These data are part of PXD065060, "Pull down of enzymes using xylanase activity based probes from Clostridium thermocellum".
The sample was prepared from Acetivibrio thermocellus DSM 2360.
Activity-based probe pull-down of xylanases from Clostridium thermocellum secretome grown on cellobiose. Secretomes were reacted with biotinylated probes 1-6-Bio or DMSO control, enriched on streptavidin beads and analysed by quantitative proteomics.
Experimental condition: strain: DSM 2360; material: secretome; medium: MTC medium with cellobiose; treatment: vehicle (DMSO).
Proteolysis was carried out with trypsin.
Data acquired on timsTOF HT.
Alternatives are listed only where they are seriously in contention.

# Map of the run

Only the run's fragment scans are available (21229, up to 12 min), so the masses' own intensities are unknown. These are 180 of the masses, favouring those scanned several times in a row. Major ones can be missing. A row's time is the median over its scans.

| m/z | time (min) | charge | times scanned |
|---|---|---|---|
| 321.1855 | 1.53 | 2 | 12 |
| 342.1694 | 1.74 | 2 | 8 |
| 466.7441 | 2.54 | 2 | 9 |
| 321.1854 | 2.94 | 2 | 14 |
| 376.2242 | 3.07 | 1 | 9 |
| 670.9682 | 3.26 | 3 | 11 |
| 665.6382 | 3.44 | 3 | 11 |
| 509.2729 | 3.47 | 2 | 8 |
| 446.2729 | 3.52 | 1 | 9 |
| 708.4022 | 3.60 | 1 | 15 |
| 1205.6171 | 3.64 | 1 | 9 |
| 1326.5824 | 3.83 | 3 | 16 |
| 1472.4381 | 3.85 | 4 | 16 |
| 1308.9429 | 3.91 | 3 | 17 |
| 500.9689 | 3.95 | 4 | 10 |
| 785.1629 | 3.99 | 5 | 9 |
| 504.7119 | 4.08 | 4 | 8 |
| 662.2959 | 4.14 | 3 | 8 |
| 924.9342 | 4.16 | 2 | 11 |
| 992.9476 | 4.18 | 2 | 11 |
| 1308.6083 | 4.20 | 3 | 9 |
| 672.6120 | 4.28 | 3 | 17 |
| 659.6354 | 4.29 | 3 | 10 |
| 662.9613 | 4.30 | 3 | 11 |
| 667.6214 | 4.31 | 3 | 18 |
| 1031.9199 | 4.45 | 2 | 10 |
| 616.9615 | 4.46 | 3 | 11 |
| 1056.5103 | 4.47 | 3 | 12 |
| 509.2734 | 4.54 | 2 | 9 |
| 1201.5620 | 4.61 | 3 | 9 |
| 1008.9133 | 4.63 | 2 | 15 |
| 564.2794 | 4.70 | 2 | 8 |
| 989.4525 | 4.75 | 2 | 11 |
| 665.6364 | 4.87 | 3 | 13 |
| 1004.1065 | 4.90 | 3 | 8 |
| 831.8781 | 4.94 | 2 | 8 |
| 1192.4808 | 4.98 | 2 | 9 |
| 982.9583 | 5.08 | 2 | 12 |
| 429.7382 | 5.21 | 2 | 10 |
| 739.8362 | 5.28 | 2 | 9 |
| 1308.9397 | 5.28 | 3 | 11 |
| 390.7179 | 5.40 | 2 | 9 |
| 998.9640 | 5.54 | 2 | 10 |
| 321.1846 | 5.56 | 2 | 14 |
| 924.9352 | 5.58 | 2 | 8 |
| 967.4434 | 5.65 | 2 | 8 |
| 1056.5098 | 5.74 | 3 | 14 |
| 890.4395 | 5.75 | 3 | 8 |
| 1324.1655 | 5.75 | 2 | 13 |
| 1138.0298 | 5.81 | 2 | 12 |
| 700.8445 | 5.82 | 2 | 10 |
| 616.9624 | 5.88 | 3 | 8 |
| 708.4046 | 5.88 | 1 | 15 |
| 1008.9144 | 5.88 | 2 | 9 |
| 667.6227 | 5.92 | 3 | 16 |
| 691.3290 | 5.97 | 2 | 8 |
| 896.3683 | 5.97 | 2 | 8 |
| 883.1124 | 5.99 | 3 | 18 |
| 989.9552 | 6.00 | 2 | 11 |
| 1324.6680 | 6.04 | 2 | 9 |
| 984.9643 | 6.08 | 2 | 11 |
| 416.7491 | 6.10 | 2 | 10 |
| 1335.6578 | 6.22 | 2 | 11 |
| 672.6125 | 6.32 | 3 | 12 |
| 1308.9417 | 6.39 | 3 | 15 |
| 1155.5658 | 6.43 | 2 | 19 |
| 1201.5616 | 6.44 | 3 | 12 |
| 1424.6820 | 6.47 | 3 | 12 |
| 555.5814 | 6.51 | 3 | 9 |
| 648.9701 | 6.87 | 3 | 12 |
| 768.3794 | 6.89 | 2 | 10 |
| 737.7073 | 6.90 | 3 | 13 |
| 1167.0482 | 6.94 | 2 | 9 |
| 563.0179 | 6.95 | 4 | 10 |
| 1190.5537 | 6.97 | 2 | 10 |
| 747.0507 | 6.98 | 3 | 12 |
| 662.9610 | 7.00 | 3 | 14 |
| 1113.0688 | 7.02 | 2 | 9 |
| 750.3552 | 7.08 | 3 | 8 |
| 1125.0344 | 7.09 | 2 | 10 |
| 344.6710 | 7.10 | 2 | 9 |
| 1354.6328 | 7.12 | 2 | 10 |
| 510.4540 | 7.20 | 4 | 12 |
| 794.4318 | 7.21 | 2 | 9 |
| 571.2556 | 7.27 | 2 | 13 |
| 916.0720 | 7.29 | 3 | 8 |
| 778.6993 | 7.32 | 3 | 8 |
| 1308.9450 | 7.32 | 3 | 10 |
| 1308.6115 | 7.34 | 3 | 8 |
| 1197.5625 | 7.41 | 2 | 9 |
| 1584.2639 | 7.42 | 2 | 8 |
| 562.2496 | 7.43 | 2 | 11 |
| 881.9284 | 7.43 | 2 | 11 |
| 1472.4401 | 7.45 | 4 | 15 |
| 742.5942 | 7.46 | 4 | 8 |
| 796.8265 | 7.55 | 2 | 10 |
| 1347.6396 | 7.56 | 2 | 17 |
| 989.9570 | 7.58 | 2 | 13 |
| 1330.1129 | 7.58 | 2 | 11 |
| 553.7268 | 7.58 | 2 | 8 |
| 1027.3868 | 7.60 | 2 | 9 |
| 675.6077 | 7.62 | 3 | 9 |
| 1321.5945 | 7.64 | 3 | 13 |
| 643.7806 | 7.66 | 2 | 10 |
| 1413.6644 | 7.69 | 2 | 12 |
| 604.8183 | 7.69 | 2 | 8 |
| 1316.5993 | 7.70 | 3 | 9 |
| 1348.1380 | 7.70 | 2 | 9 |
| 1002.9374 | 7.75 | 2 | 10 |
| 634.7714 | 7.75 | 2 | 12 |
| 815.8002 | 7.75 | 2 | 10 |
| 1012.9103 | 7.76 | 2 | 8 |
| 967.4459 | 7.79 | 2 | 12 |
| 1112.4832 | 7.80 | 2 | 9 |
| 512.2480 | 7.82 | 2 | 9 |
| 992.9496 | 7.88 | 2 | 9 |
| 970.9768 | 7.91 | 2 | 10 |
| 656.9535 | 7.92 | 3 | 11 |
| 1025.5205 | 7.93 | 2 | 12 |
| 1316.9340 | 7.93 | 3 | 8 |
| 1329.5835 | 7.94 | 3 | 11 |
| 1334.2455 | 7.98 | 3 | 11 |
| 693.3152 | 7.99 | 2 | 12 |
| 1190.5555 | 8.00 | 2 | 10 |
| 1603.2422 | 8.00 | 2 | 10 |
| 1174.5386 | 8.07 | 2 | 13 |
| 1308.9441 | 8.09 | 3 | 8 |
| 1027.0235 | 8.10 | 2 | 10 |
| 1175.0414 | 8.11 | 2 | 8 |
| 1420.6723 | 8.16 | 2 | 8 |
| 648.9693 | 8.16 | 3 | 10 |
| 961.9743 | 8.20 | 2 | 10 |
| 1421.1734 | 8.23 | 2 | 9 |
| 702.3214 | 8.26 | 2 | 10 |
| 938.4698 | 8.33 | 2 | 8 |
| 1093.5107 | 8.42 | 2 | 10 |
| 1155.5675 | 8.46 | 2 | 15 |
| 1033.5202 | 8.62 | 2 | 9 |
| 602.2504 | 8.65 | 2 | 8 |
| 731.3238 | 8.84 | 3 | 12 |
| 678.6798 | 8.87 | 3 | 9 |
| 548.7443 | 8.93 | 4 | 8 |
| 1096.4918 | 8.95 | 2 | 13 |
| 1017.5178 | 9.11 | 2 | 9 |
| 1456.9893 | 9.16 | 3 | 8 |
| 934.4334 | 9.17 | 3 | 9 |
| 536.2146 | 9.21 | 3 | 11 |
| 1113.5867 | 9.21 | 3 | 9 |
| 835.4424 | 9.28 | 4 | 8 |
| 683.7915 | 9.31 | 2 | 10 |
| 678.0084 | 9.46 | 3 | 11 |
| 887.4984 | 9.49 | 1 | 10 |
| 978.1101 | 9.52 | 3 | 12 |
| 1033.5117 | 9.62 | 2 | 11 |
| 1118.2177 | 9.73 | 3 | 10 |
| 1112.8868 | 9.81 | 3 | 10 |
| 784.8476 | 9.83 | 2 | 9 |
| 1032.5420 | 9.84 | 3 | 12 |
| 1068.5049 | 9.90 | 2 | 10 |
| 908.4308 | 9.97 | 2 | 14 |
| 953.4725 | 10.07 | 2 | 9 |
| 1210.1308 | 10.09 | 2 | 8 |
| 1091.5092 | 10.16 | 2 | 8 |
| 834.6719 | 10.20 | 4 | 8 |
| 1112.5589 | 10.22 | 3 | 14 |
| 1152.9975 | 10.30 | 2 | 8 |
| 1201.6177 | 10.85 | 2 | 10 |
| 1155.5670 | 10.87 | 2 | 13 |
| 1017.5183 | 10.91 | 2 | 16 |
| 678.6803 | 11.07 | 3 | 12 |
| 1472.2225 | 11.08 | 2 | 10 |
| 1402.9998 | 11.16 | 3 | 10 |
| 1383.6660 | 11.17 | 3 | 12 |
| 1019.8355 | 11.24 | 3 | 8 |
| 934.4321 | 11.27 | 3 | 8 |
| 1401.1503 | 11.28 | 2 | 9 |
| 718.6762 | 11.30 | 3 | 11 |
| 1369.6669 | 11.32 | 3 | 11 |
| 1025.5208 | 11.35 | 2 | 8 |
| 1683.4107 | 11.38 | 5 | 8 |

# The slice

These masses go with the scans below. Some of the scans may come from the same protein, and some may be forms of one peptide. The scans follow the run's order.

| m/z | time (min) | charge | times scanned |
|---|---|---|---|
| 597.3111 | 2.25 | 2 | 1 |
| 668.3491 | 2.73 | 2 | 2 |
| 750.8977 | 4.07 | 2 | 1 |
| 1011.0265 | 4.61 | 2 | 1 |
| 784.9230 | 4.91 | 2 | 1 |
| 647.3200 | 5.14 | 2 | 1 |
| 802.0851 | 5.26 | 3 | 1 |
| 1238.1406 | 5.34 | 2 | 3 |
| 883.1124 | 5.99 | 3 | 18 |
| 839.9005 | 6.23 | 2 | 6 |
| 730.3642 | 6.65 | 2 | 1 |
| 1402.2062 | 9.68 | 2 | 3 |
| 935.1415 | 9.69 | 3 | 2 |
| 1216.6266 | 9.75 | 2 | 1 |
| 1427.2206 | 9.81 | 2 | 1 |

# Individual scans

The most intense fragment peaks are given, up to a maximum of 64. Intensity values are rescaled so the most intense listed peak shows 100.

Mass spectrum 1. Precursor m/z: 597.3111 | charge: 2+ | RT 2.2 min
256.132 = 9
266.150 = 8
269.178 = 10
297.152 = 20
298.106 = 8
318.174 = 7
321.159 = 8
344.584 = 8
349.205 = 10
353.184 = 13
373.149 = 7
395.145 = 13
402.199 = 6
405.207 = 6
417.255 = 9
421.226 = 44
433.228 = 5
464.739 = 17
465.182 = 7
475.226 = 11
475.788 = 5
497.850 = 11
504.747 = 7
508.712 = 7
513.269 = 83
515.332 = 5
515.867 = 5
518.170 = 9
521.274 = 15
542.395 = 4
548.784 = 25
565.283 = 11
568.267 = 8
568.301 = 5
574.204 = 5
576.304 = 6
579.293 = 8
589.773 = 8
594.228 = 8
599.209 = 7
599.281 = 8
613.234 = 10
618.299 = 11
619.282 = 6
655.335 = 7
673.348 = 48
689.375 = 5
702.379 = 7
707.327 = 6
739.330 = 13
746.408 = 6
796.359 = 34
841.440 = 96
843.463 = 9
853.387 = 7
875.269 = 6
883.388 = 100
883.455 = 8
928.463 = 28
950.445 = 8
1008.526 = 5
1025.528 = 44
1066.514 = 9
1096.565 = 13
Hits:
* PAPSPAPAQETK	0.99
Explained peaks: int APS at 256.132, b3 at 266.150, b4 at 353.184, y8(2+) at 421.226, y9(2+) at 464.739, y10-17(2+) at 504.747, y10(2+) at 513.269, b6 at 521.274, y11(2+) at 548.784, y5 at 576.304, y6-18 at 655.335, y6 at 673.348, b8 at 689.375, y8 at 841.440, y9 at 928.463, y10 at 1025.528, y11 at 1096.565

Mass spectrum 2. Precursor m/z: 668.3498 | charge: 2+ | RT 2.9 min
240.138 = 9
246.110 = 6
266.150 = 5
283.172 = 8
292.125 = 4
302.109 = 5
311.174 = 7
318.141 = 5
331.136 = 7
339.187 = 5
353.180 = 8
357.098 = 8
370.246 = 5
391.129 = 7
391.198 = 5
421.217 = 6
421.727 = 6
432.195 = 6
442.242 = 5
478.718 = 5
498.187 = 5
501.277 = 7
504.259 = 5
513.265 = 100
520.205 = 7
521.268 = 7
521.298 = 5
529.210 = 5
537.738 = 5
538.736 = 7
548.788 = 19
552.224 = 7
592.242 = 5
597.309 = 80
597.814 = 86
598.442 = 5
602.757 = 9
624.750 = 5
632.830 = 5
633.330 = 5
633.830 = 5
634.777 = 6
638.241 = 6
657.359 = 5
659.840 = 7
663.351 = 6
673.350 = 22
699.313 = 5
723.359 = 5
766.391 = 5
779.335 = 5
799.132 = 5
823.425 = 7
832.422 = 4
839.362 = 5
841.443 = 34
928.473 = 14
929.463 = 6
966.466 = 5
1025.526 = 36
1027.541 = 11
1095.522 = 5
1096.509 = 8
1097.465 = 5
Compared with scan 1, the neutral mass is about 142.08 Da heavier. Recurring here: scan 1's y6, y8, y8(2+), y9, y10, y10(2+) and y11(2+). Moved by the same mass: that scan's b6 to 663.351 (b8 here).
Hits:
* AAPAPSPAPAQETK	0.99
Explained peaks: b3 at 240.138, int PAP at 266.150, b4 at 311.174, int PAPS at 353.180, y8(2+) at 421.217, y10-18(2+) at 504.259, y10(2+) at 513.265, int PAPSPA at 521.268, y11(2+) at 548.788, y12(2+) at 597.309, y12(2+) iso1 at 597.814, y13(2+) at 632.830, y13(2+) iso1 at 633.330, y13(2+) iso2 at 633.830, precursor-17(2+) at 659.840, b8 at 663.351, y6 at 673.350, y8-18 at 823.425, y8 at 841.443, y9 at 928.473, y10 at 1025.526

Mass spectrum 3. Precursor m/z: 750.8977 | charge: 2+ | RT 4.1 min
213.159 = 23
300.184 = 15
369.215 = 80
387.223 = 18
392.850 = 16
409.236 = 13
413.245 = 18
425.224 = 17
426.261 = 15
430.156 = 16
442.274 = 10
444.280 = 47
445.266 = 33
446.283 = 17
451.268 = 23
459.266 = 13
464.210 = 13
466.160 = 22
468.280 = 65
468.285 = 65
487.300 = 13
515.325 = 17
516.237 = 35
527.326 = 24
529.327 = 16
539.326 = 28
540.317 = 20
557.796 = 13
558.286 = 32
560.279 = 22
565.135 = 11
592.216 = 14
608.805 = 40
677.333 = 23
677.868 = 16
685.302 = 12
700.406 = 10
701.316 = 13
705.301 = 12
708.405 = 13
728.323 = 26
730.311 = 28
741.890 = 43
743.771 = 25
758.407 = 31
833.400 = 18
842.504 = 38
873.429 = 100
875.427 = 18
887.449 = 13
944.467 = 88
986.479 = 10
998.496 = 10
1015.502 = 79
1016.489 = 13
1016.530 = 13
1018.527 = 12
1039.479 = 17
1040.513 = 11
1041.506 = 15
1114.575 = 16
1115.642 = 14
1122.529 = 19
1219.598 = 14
Hits:
* LTATVAADNEAPTVK	0.99
Explained peaks: b4-18 at 369.215, b4 at 387.223, int ADNE at 430.156, y4 at 444.280, b5-18 at 468.280, y5 at 515.325, b6-18 at 539.326, y11(2+) at 557.796, precursor-18(2+) at 741.890, y7 at 758.407, y8 at 873.429, y9 at 944.467, b10 at 986.479, y10 at 1015.502, y11 at 1114.575

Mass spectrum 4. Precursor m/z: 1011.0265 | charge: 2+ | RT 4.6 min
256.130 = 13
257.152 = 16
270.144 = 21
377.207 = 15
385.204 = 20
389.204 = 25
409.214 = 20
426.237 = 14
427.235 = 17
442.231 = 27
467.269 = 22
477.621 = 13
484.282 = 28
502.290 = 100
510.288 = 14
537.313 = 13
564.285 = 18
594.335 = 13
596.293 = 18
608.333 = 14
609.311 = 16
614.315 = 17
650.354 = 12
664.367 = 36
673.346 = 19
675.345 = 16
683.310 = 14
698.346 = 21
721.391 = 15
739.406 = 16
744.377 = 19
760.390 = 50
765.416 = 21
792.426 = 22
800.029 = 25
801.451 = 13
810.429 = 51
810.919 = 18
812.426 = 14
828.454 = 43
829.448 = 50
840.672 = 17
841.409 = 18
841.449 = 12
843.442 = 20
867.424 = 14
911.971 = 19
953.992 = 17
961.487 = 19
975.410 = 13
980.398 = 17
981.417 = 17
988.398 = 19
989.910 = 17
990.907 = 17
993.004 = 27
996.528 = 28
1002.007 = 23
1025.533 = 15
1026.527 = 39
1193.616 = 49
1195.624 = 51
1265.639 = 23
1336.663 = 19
Against scan 2, this peptide measures about 685.35 Da heavier. Shared peaks include scan 2's y6, y8 and y10. Shifted by that mass: scan 2's b4 to 996.528 (b11 here).
Hits:
* VTLSTPSAAPAPSPAPAQETK	0.80
Explained peaks: int PSA at 256.130, y3 at 377.207, b5-18 at 484.282, b5 at 502.290, y6 at 673.346, b8-18 at 739.406, y7 at 744.377, y16(2+) at 760.390, b9-18 at 810.429, y17(2+) at 810.919, b9 at 828.454, y8 at 841.449, y20(2+) at 961.487, b11 at 996.528, precursor-18(2+) at 1002.007, y10 at 1025.533, y12 at 1193.616

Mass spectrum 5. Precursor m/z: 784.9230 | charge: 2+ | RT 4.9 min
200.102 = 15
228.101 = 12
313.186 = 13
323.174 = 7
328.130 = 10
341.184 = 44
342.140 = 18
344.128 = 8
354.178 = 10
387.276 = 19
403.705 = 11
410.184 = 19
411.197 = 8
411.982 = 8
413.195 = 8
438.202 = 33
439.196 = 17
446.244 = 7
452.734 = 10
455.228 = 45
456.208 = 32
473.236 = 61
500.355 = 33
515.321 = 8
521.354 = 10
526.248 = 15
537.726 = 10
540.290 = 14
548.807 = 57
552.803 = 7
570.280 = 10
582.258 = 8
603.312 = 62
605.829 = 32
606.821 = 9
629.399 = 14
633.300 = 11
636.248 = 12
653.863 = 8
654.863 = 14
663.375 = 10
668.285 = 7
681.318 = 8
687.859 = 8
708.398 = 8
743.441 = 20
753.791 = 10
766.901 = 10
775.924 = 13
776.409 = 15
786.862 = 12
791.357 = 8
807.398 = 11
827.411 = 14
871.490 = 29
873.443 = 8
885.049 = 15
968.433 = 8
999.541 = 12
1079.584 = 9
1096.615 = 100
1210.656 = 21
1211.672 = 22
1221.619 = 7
Hits:
* SGTLNPQQNEIIVR	0.99
Explained peaks: b3-18 at 228.101, b4-18 at 341.184, int PQQ at 354.178, y3 at 387.276, b5-18 at 455.228, b5-17 at 456.208, b5 at 473.236, y4 at 500.355, y9-17(2+) at 540.290, y9(2+) at 548.807, b6 at 570.280, y10(2+) at 605.829, y5 at 629.399, y11-17(2+) at 653.863, b7-17 at 681.318, y6 at 743.441, precursor-18(2+) at 775.924, precursor-17(2+) at 776.409, y7 at 871.490, y8 at 999.541, y9-17 at 1079.584, y9 at 1096.615, y10 at 1210.656

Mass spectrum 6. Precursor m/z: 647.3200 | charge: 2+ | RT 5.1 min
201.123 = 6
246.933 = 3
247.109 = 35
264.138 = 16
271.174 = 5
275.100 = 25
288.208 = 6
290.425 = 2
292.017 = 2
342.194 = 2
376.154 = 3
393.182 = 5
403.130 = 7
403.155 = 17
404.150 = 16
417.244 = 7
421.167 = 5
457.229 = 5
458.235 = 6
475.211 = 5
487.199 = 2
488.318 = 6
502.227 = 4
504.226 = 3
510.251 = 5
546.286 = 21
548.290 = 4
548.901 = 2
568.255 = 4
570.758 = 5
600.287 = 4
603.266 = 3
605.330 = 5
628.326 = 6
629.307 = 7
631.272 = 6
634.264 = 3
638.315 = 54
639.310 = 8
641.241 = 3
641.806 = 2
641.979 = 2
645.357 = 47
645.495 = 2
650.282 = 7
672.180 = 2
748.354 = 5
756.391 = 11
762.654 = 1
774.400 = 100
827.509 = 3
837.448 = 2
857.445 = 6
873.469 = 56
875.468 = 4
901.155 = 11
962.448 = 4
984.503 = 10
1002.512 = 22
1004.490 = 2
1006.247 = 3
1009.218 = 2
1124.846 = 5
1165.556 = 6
Hits:
* QYEVEVEEIR	0.99
Explained peaks: a2 at 264.138, y2-17 at 271.174, b2-17 at 275.100, y2 at 288.208, a3 at 393.182, b3-18 at 403.155, b3-17 at 404.150, y3 at 417.244, b3 at 421.167, int EVEV at 457.229, b4-18 at 502.227, y4 at 546.286, y5-17 at 628.326, b5-18 at 631.272, precursor-18(2+) at 638.315, y5 at 645.357, b6 at 748.354, y6-18 at 756.391, y6 at 774.400, y7 at 873.469, y8-18 at 984.503, y8 at 1002.512, y9 at 1165.556

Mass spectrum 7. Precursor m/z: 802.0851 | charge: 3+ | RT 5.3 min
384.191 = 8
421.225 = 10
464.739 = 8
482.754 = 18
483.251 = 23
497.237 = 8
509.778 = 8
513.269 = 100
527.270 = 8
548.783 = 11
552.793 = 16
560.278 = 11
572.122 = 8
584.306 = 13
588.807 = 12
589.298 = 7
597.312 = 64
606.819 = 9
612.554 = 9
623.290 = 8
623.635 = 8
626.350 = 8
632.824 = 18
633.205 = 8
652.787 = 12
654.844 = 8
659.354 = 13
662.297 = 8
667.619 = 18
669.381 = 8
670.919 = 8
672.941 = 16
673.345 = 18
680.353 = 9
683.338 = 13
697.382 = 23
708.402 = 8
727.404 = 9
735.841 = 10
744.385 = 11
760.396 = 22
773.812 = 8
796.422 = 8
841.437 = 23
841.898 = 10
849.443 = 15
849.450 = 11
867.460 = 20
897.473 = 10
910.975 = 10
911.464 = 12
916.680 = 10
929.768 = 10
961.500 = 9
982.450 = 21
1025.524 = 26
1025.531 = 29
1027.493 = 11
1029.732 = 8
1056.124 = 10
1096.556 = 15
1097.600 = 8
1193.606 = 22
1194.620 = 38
Against scan 2, this peptide measures about 1068.55 Da heavier. The peaks in common include scan 2's y6, y8, y8(2+), y10, y10(2+), y11(2+), y12(2+) and y13(2+).
Hits:
* SAPQVTLSTPSAAPAPSPAPAQETK	0.99
Explained peaks: b4 at 384.191, y8(2+) at 421.225, y9(2+) at 464.739, b5 at 483.251, y10(2+) at 513.269, y11(2+) at 548.783, b6 at 584.306, y12-17(2+) at 588.807, y12(2+) at 597.312, int PQVTLS at 626.350, y13(2+) at 632.824, y14-18(2+) at 659.354, y6 at 673.345, b7-17 at 680.353, b7 at 697.382, y7 at 744.385, y16(2+) at 760.396, precursor-17(3+) at 796.422, y8 at 841.437, b9-18 at 867.460, y19(2+) at 910.975, y9-17 at 911.464, y20(2+) at 961.500, y10 at 1025.524, y11 at 1096.556, y12 at 1193.606, b13-17 at 1194.620

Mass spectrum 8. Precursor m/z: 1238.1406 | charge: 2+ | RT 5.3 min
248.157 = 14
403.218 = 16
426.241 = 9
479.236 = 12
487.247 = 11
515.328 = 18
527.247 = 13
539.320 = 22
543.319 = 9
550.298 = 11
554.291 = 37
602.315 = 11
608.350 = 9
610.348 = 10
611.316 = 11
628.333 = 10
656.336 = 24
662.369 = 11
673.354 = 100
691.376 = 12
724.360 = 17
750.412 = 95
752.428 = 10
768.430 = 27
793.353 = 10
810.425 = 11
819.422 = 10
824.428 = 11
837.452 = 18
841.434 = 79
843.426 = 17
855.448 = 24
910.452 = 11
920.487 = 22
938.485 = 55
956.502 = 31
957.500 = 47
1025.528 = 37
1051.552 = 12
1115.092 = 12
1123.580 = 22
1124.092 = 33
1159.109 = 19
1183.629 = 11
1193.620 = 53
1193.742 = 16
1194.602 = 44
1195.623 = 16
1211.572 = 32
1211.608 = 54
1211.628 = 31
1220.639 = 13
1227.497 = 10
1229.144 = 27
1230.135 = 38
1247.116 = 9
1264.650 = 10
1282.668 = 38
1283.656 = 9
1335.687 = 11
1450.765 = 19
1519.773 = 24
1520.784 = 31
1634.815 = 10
Relative to scan 7, the neutral mass is about 71.03 Da heavier. Recurring here: that scan's y6, y8, y10 and y12. Shifted by that mass: scan 7's b5 to 554.291 (b6 here), b7 to 768.430 (b8 here).
Hits:
* ASAPQVTLSTPSAAPAPSPAPAQETK	0.99
Explained peaks: y2 at 248.157, int TLST at 403.218, y4-18 at 487.247, int PAQET at 527.247, int PQVTL at 539.320, b6 at 554.291, y6-17 at 656.336, y6 at 673.354, b8-18 at 750.412, b8 at 768.430, y8-17 at 824.428, b9-18 at 837.452, y8 at 841.434, b9 at 855.448, y9-18 at 910.452, b10-18 at 938.485, b10 at 956.502, y10 at 1025.528, y23-17(2+) at 1115.092, y23(2+) at 1123.580, y23(2+) iso1 at 1124.092, y24(2+) at 1159.109, a13 at 1183.629, y12 at 1193.620, b13-17 at 1194.602, b13 at 1211.628, precursor-18(2+) at 1229.144, y13 at 1264.650, b14 at 1282.668, y14 at 1335.687, b16 at 1450.765, y16 at 1519.773, y16 iso1 at 1520.784, b18 at 1634.815

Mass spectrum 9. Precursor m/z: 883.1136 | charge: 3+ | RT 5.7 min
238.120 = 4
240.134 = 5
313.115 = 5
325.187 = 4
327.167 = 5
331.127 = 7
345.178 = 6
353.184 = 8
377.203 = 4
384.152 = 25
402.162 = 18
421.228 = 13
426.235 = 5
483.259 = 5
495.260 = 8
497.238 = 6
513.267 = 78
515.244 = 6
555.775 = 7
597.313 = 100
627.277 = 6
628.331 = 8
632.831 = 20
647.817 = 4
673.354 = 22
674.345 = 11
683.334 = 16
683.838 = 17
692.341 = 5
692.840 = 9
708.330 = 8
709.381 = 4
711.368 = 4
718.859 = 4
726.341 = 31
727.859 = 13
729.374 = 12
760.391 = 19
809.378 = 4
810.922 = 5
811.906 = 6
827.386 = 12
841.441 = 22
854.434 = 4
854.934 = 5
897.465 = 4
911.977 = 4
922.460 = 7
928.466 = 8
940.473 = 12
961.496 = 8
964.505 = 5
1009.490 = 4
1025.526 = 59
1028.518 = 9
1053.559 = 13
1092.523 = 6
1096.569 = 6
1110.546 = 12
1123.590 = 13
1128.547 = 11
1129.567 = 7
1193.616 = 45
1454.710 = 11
Compared with scan 8, this peptide measures about 172.05 Da heavier. The peaks in common include that scan's y6, y8, y10, y12 and y23(2+). Shifted by that mass: scan 8's b6 to 726.341 (b8 here), b8 to 940.473 (b10 here), b10 to 1128.547 (b12 here), b14 to 1454.710 (b16 here).
Hits:
* DGASAPQVTLSTPSAAPAPSPAPAQETK	0.99
Explained peaks: int AAP at 240.134, b4-18 at 313.115, int PQV at 325.187, int ASAP at 327.167, b4 at 331.127, int PAPS at 353.184, y3 at 377.203, b5-18 at 384.152, b5 at 402.162, y8(2+) at 421.228, int PQVT at 426.235, int PSAAPA at 495.260, y10(2+) at 513.267, y12(2+) at 597.313, b7 at 627.277, y13(2+) at 632.831, y6 at 673.354, b8-18 at 708.330, b8 at 726.341, y16(2+) at 760.391, b9-18 at 809.378, y17(2+) at 810.922, b9 at 827.386, y8 at 841.441, y18(2+) at 854.434, y18(2+) iso1 at 854.934, b10-18 at 922.460, y9 at 928.466, b10 at 940.473, y20(2+) at 961.496, b11-18 at 1009.490, y10 at 1025.526, y11 at 1096.569, b12-18 at 1110.546, y23(2+) at 1123.590, b12 at 1128.547, y12 at 1193.616, b16 at 1454.710

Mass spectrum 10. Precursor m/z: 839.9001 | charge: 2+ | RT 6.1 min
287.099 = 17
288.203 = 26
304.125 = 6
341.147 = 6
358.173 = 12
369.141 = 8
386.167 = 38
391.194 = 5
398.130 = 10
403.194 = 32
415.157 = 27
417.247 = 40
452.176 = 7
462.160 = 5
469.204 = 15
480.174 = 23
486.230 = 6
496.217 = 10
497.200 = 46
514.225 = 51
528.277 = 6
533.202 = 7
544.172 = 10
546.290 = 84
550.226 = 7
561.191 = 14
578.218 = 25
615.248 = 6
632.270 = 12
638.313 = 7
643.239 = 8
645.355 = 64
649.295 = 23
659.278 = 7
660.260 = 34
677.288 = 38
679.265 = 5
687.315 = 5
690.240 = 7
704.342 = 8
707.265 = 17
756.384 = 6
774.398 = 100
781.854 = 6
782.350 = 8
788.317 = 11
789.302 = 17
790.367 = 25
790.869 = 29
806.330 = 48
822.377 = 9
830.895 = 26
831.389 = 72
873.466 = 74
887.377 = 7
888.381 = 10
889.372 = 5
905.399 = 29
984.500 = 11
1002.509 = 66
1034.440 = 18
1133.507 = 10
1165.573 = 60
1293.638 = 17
Against scan 6, the neutral mass is about 385.16 Da heavier. Shared peaks include that scan's y2, y3, y4, y5, y6, y7, y8 and y9. Moved by the same mass: scan 6's b3 to 806.330 (b7 here), b6 to 1133.507 (b10 here).
Hits:
* VN[Deamidated]GNQYEVEVEEIR	0.98
Explained peaks: int N[Deamidated]GN at 287.099, y2 at 288.203, a4 at 358.173, b4-17 at 369.141, b4 at 386.167, int N[Deamidated]GNQ at 415.157, y3 at 417.247, a5 at 486.230, b5-18 at 496.217, b5-17 at 497.200, b5 at 514.225, y4-18 at 528.277, y4 at 546.290, y10-18(2+) at 638.313, y5 at 645.355, a6 at 649.295, b6-18 at 659.278, b6-17 at 660.260, b6 at 677.288, y11(2+) at 704.342, y6-18 at 756.384, y6 at 774.398, y13-17(2+) at 781.854, y13-17(2+) iso1 at 782.350, b7-18 at 788.317, b7-17 at 789.302, y13(2+) at 790.367, y13(2+) iso1 at 790.869, b7 at 806.330, precursor-18(2+) at 830.895, precursor-17(2+) at 831.389, y7 at 873.466, b8-17 at 888.381, b8 at 905.399, y8-18 at 984.500, y8 at 1002.509, b9 at 1034.440, b10 at 1133.507, y9 at 1165.573, y10 at 1293.638

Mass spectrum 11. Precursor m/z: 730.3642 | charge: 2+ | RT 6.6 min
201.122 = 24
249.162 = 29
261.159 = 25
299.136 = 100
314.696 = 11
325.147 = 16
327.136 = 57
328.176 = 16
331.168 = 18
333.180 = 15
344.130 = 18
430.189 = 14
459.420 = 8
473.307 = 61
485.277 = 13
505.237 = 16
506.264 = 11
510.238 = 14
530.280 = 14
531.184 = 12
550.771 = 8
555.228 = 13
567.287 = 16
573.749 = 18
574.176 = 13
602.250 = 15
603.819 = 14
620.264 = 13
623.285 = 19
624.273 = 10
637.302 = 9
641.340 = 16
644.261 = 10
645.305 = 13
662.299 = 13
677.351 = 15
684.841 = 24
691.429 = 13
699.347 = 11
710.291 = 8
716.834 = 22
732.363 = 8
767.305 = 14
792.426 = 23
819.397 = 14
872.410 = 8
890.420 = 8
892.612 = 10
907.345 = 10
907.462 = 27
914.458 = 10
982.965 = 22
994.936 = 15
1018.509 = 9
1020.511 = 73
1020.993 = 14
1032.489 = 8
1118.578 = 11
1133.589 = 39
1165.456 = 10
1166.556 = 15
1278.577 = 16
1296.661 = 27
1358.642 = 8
Hits:
* YYINNDGFLVGGK	0.99
Explained peaks: y3 at 261.159, a2 at 299.136, b2 at 327.136, y5 at 473.307, y8 at 792.426, y10 at 1020.511, y11 at 1133.589, y12 at 1296.661

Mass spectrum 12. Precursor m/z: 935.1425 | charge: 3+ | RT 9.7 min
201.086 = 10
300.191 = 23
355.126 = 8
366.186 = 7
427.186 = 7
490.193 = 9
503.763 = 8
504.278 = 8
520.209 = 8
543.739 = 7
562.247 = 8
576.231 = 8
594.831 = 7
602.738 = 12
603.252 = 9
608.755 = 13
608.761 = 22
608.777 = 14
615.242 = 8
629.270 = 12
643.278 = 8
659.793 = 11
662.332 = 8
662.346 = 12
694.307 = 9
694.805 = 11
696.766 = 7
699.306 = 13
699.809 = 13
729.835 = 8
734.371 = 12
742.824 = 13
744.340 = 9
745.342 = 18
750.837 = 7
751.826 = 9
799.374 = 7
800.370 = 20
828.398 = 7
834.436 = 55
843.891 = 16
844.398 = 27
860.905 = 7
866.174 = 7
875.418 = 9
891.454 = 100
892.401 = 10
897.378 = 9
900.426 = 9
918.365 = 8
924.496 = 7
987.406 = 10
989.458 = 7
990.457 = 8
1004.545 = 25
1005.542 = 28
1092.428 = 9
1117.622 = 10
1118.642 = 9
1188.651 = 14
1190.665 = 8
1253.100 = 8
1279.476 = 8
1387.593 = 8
Hits:
* TVVPADYENPEAESIALIGPNSFEIK	0.90
Explained peaks: b3 at 300.191, int PADYE at 576.231, y11(2+) at 594.831, y7 at 834.436, b8 at 875.418, y8 at 891.454, b9 at 989.458, b9 iso1 at 990.457, y9 at 1004.545, y9 iso1 at 1005.542, y10 at 1117.622, y11 at 1188.651

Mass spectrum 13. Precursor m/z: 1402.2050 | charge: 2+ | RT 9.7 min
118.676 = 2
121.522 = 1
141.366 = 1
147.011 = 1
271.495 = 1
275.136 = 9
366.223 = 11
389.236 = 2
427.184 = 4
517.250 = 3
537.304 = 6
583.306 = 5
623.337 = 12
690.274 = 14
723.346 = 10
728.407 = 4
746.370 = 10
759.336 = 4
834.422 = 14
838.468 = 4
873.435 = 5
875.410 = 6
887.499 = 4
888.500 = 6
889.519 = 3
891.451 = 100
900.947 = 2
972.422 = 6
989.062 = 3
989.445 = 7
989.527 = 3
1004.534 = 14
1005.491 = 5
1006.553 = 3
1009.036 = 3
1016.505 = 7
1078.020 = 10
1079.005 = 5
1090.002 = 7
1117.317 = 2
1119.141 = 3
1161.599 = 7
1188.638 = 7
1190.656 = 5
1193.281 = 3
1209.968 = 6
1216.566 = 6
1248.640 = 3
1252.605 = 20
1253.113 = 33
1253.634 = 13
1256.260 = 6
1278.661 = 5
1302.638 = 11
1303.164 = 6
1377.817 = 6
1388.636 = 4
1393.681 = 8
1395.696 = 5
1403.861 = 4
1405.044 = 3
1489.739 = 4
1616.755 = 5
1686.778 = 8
The same neutral mass as scan 12, at another charge and at about the same time. The peaks in common include scan 12's b8, b9, y7, y8 and y9.
Hits:
* TVVPADYENPEAESIALIGPNSFEIK	0.90
Explained peaks: y3 at 389.236, b6 at 583.306, y5 at 623.337, b7 at 746.370, y7 at 834.422, y8-18 at 873.435, b8 at 875.410, y8 at 891.451, b9-17 at 972.422, b9 at 989.445, y9 at 1004.534, y23(2+) at 1252.605, y23(2+) iso1 at 1253.113, precursor-17(2+) at 1393.681, b16 at 1686.778

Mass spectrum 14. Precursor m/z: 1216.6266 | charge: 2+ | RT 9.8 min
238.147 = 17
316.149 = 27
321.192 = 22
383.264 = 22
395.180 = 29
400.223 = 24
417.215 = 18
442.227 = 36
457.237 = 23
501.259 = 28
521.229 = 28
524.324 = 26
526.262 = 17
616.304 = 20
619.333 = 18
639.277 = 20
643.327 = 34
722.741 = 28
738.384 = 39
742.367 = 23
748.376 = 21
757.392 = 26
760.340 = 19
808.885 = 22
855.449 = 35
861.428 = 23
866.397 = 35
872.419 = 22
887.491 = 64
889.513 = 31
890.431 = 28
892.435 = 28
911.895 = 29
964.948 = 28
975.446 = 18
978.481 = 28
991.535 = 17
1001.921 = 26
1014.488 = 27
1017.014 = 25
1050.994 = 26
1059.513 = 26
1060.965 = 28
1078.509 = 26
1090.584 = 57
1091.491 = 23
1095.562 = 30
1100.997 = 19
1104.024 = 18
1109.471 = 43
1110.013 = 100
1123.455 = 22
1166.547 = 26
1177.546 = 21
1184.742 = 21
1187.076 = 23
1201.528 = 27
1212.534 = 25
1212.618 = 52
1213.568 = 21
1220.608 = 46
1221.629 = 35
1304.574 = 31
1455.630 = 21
Hits:
* VPEDTTVLFFAPPTQDLSVAER	0.60
Explained peaks: y4-17 at 457.237, b7 at 742.367, b8 at 855.449, y11 at 1212.618, b11 at 1220.608

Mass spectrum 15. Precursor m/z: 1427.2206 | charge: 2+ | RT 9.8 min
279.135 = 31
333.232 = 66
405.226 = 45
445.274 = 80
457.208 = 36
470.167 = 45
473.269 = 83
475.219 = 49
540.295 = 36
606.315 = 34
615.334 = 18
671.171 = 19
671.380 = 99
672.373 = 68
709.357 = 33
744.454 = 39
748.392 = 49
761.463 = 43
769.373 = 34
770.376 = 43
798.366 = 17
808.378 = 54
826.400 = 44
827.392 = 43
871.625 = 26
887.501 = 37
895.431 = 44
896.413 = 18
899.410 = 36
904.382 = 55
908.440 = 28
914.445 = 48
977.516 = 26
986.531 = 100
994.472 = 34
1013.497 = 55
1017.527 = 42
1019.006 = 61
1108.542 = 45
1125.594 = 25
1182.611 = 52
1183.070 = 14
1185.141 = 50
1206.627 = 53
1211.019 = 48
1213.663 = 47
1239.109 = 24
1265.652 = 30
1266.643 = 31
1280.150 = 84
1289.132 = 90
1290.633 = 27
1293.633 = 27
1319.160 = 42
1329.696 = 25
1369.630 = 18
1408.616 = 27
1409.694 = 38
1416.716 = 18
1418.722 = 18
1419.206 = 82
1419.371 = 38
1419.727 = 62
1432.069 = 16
Hits:
* YITIDYGSVLSAENNGGISLN[Deamidated]PENLAK	0.65
Explained peaks: y4 at 445.274, b4-18 at 473.269, b5 at 606.315, y6 at 671.380, b6 at 769.373, b7-18 at 808.378, b7 at 826.400, b8-18 at 895.431, y9 at 986.531, b9-18 at 994.472, b10 at 1125.594, y12 at 1213.663, b12-18 at 1265.652, y25-18(2+) at 1280.150, y25(2+) at 1289.132, precursor-17(2+) at 1418.722

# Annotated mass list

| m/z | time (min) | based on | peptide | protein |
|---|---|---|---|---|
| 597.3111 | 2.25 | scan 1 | PAPSPAPAQETK | Biotin/lipoyl attachment domain-containing protein (A3DDA6) |
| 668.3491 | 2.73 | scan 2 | AAPAPSPAPAQETK | Biotin/lipoyl attachment domain-containing protein (A3DDA6) |
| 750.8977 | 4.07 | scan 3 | LTATVAADNEAPTVK | Ig domain protein (A3DHX1) |
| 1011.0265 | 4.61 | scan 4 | VTLSTPSAAPAPSPAPAQETK (uncertain) | Biotin/lipoyl attachment domain-containing protein (A3DDA6), if the peptide is right |
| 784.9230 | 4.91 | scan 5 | SGTLNPQQNEIIVR | ABC-type uncharacterized transport system (A3DIX8) |
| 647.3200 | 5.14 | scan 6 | QYEVEVEEIR | Biotin/lipoyl attachment domain-containing protein (A3DDA6) |
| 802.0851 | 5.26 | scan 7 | SAPQVTLSTPSAAPAPSPAPAQETK | Biotin/lipoyl attachment domain-containing protein (A3DDA6) |
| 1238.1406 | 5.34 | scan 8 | ASAPQVTLSTPSAAPAPSPAPAQETK | Biotin/lipoyl attachment domain-containing protein (A3DDA6) |
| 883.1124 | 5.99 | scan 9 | DGASAPQVTLSTPSAAPAPSPAPAQETK | Biotin/lipoyl attachment domain-containing protein (A3DDA6) |
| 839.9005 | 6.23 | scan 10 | VN[Deamidated]GNQYEVEVEEIR | Biotin/lipoyl attachment domain-containing protein (A3DDA6) |
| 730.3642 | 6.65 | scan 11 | YYINNDGFLVGGK | Copper amine oxidase-like domain-containing protein (A3DGQ2) |
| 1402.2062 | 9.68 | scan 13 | TVVPADYENPEAESIALIGPNSFEIK | Ig domain protein (A3DHX1) |
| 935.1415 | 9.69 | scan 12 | TVVPADYENPEAESIALIGPNSFEIK | Ig domain protein (A3DHX1) |
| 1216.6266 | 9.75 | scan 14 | VPEDTTVLFFAPPTQDLSVAER (uncertain) | ABC-type uncharacterized transport system (A3DIX8), if the peptide is right |
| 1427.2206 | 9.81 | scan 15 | YITIDYGSVLSAENNGGISLN[Deamidated]PENLAK (uncertain) | Copper amine oxidase-like domain-containing protein (A3DGQ2), if the peptide is right |

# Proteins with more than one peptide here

- Scans 1, 2, 6, 7, 8, 9 and 10: 7 peptides of Biotin/lipoyl attachment domain-containing protein (Cthe_0700, A3DDA6). These scans cover residues 8-49 of its 132 residues. Scan 4 may belong here too.
- Scans 3, 12 and 13: 2 peptides of Ig domain protein (Cthe_2348, A3DHX1). These scans cover residues 390-415 and 602-616 of its 1036 residues.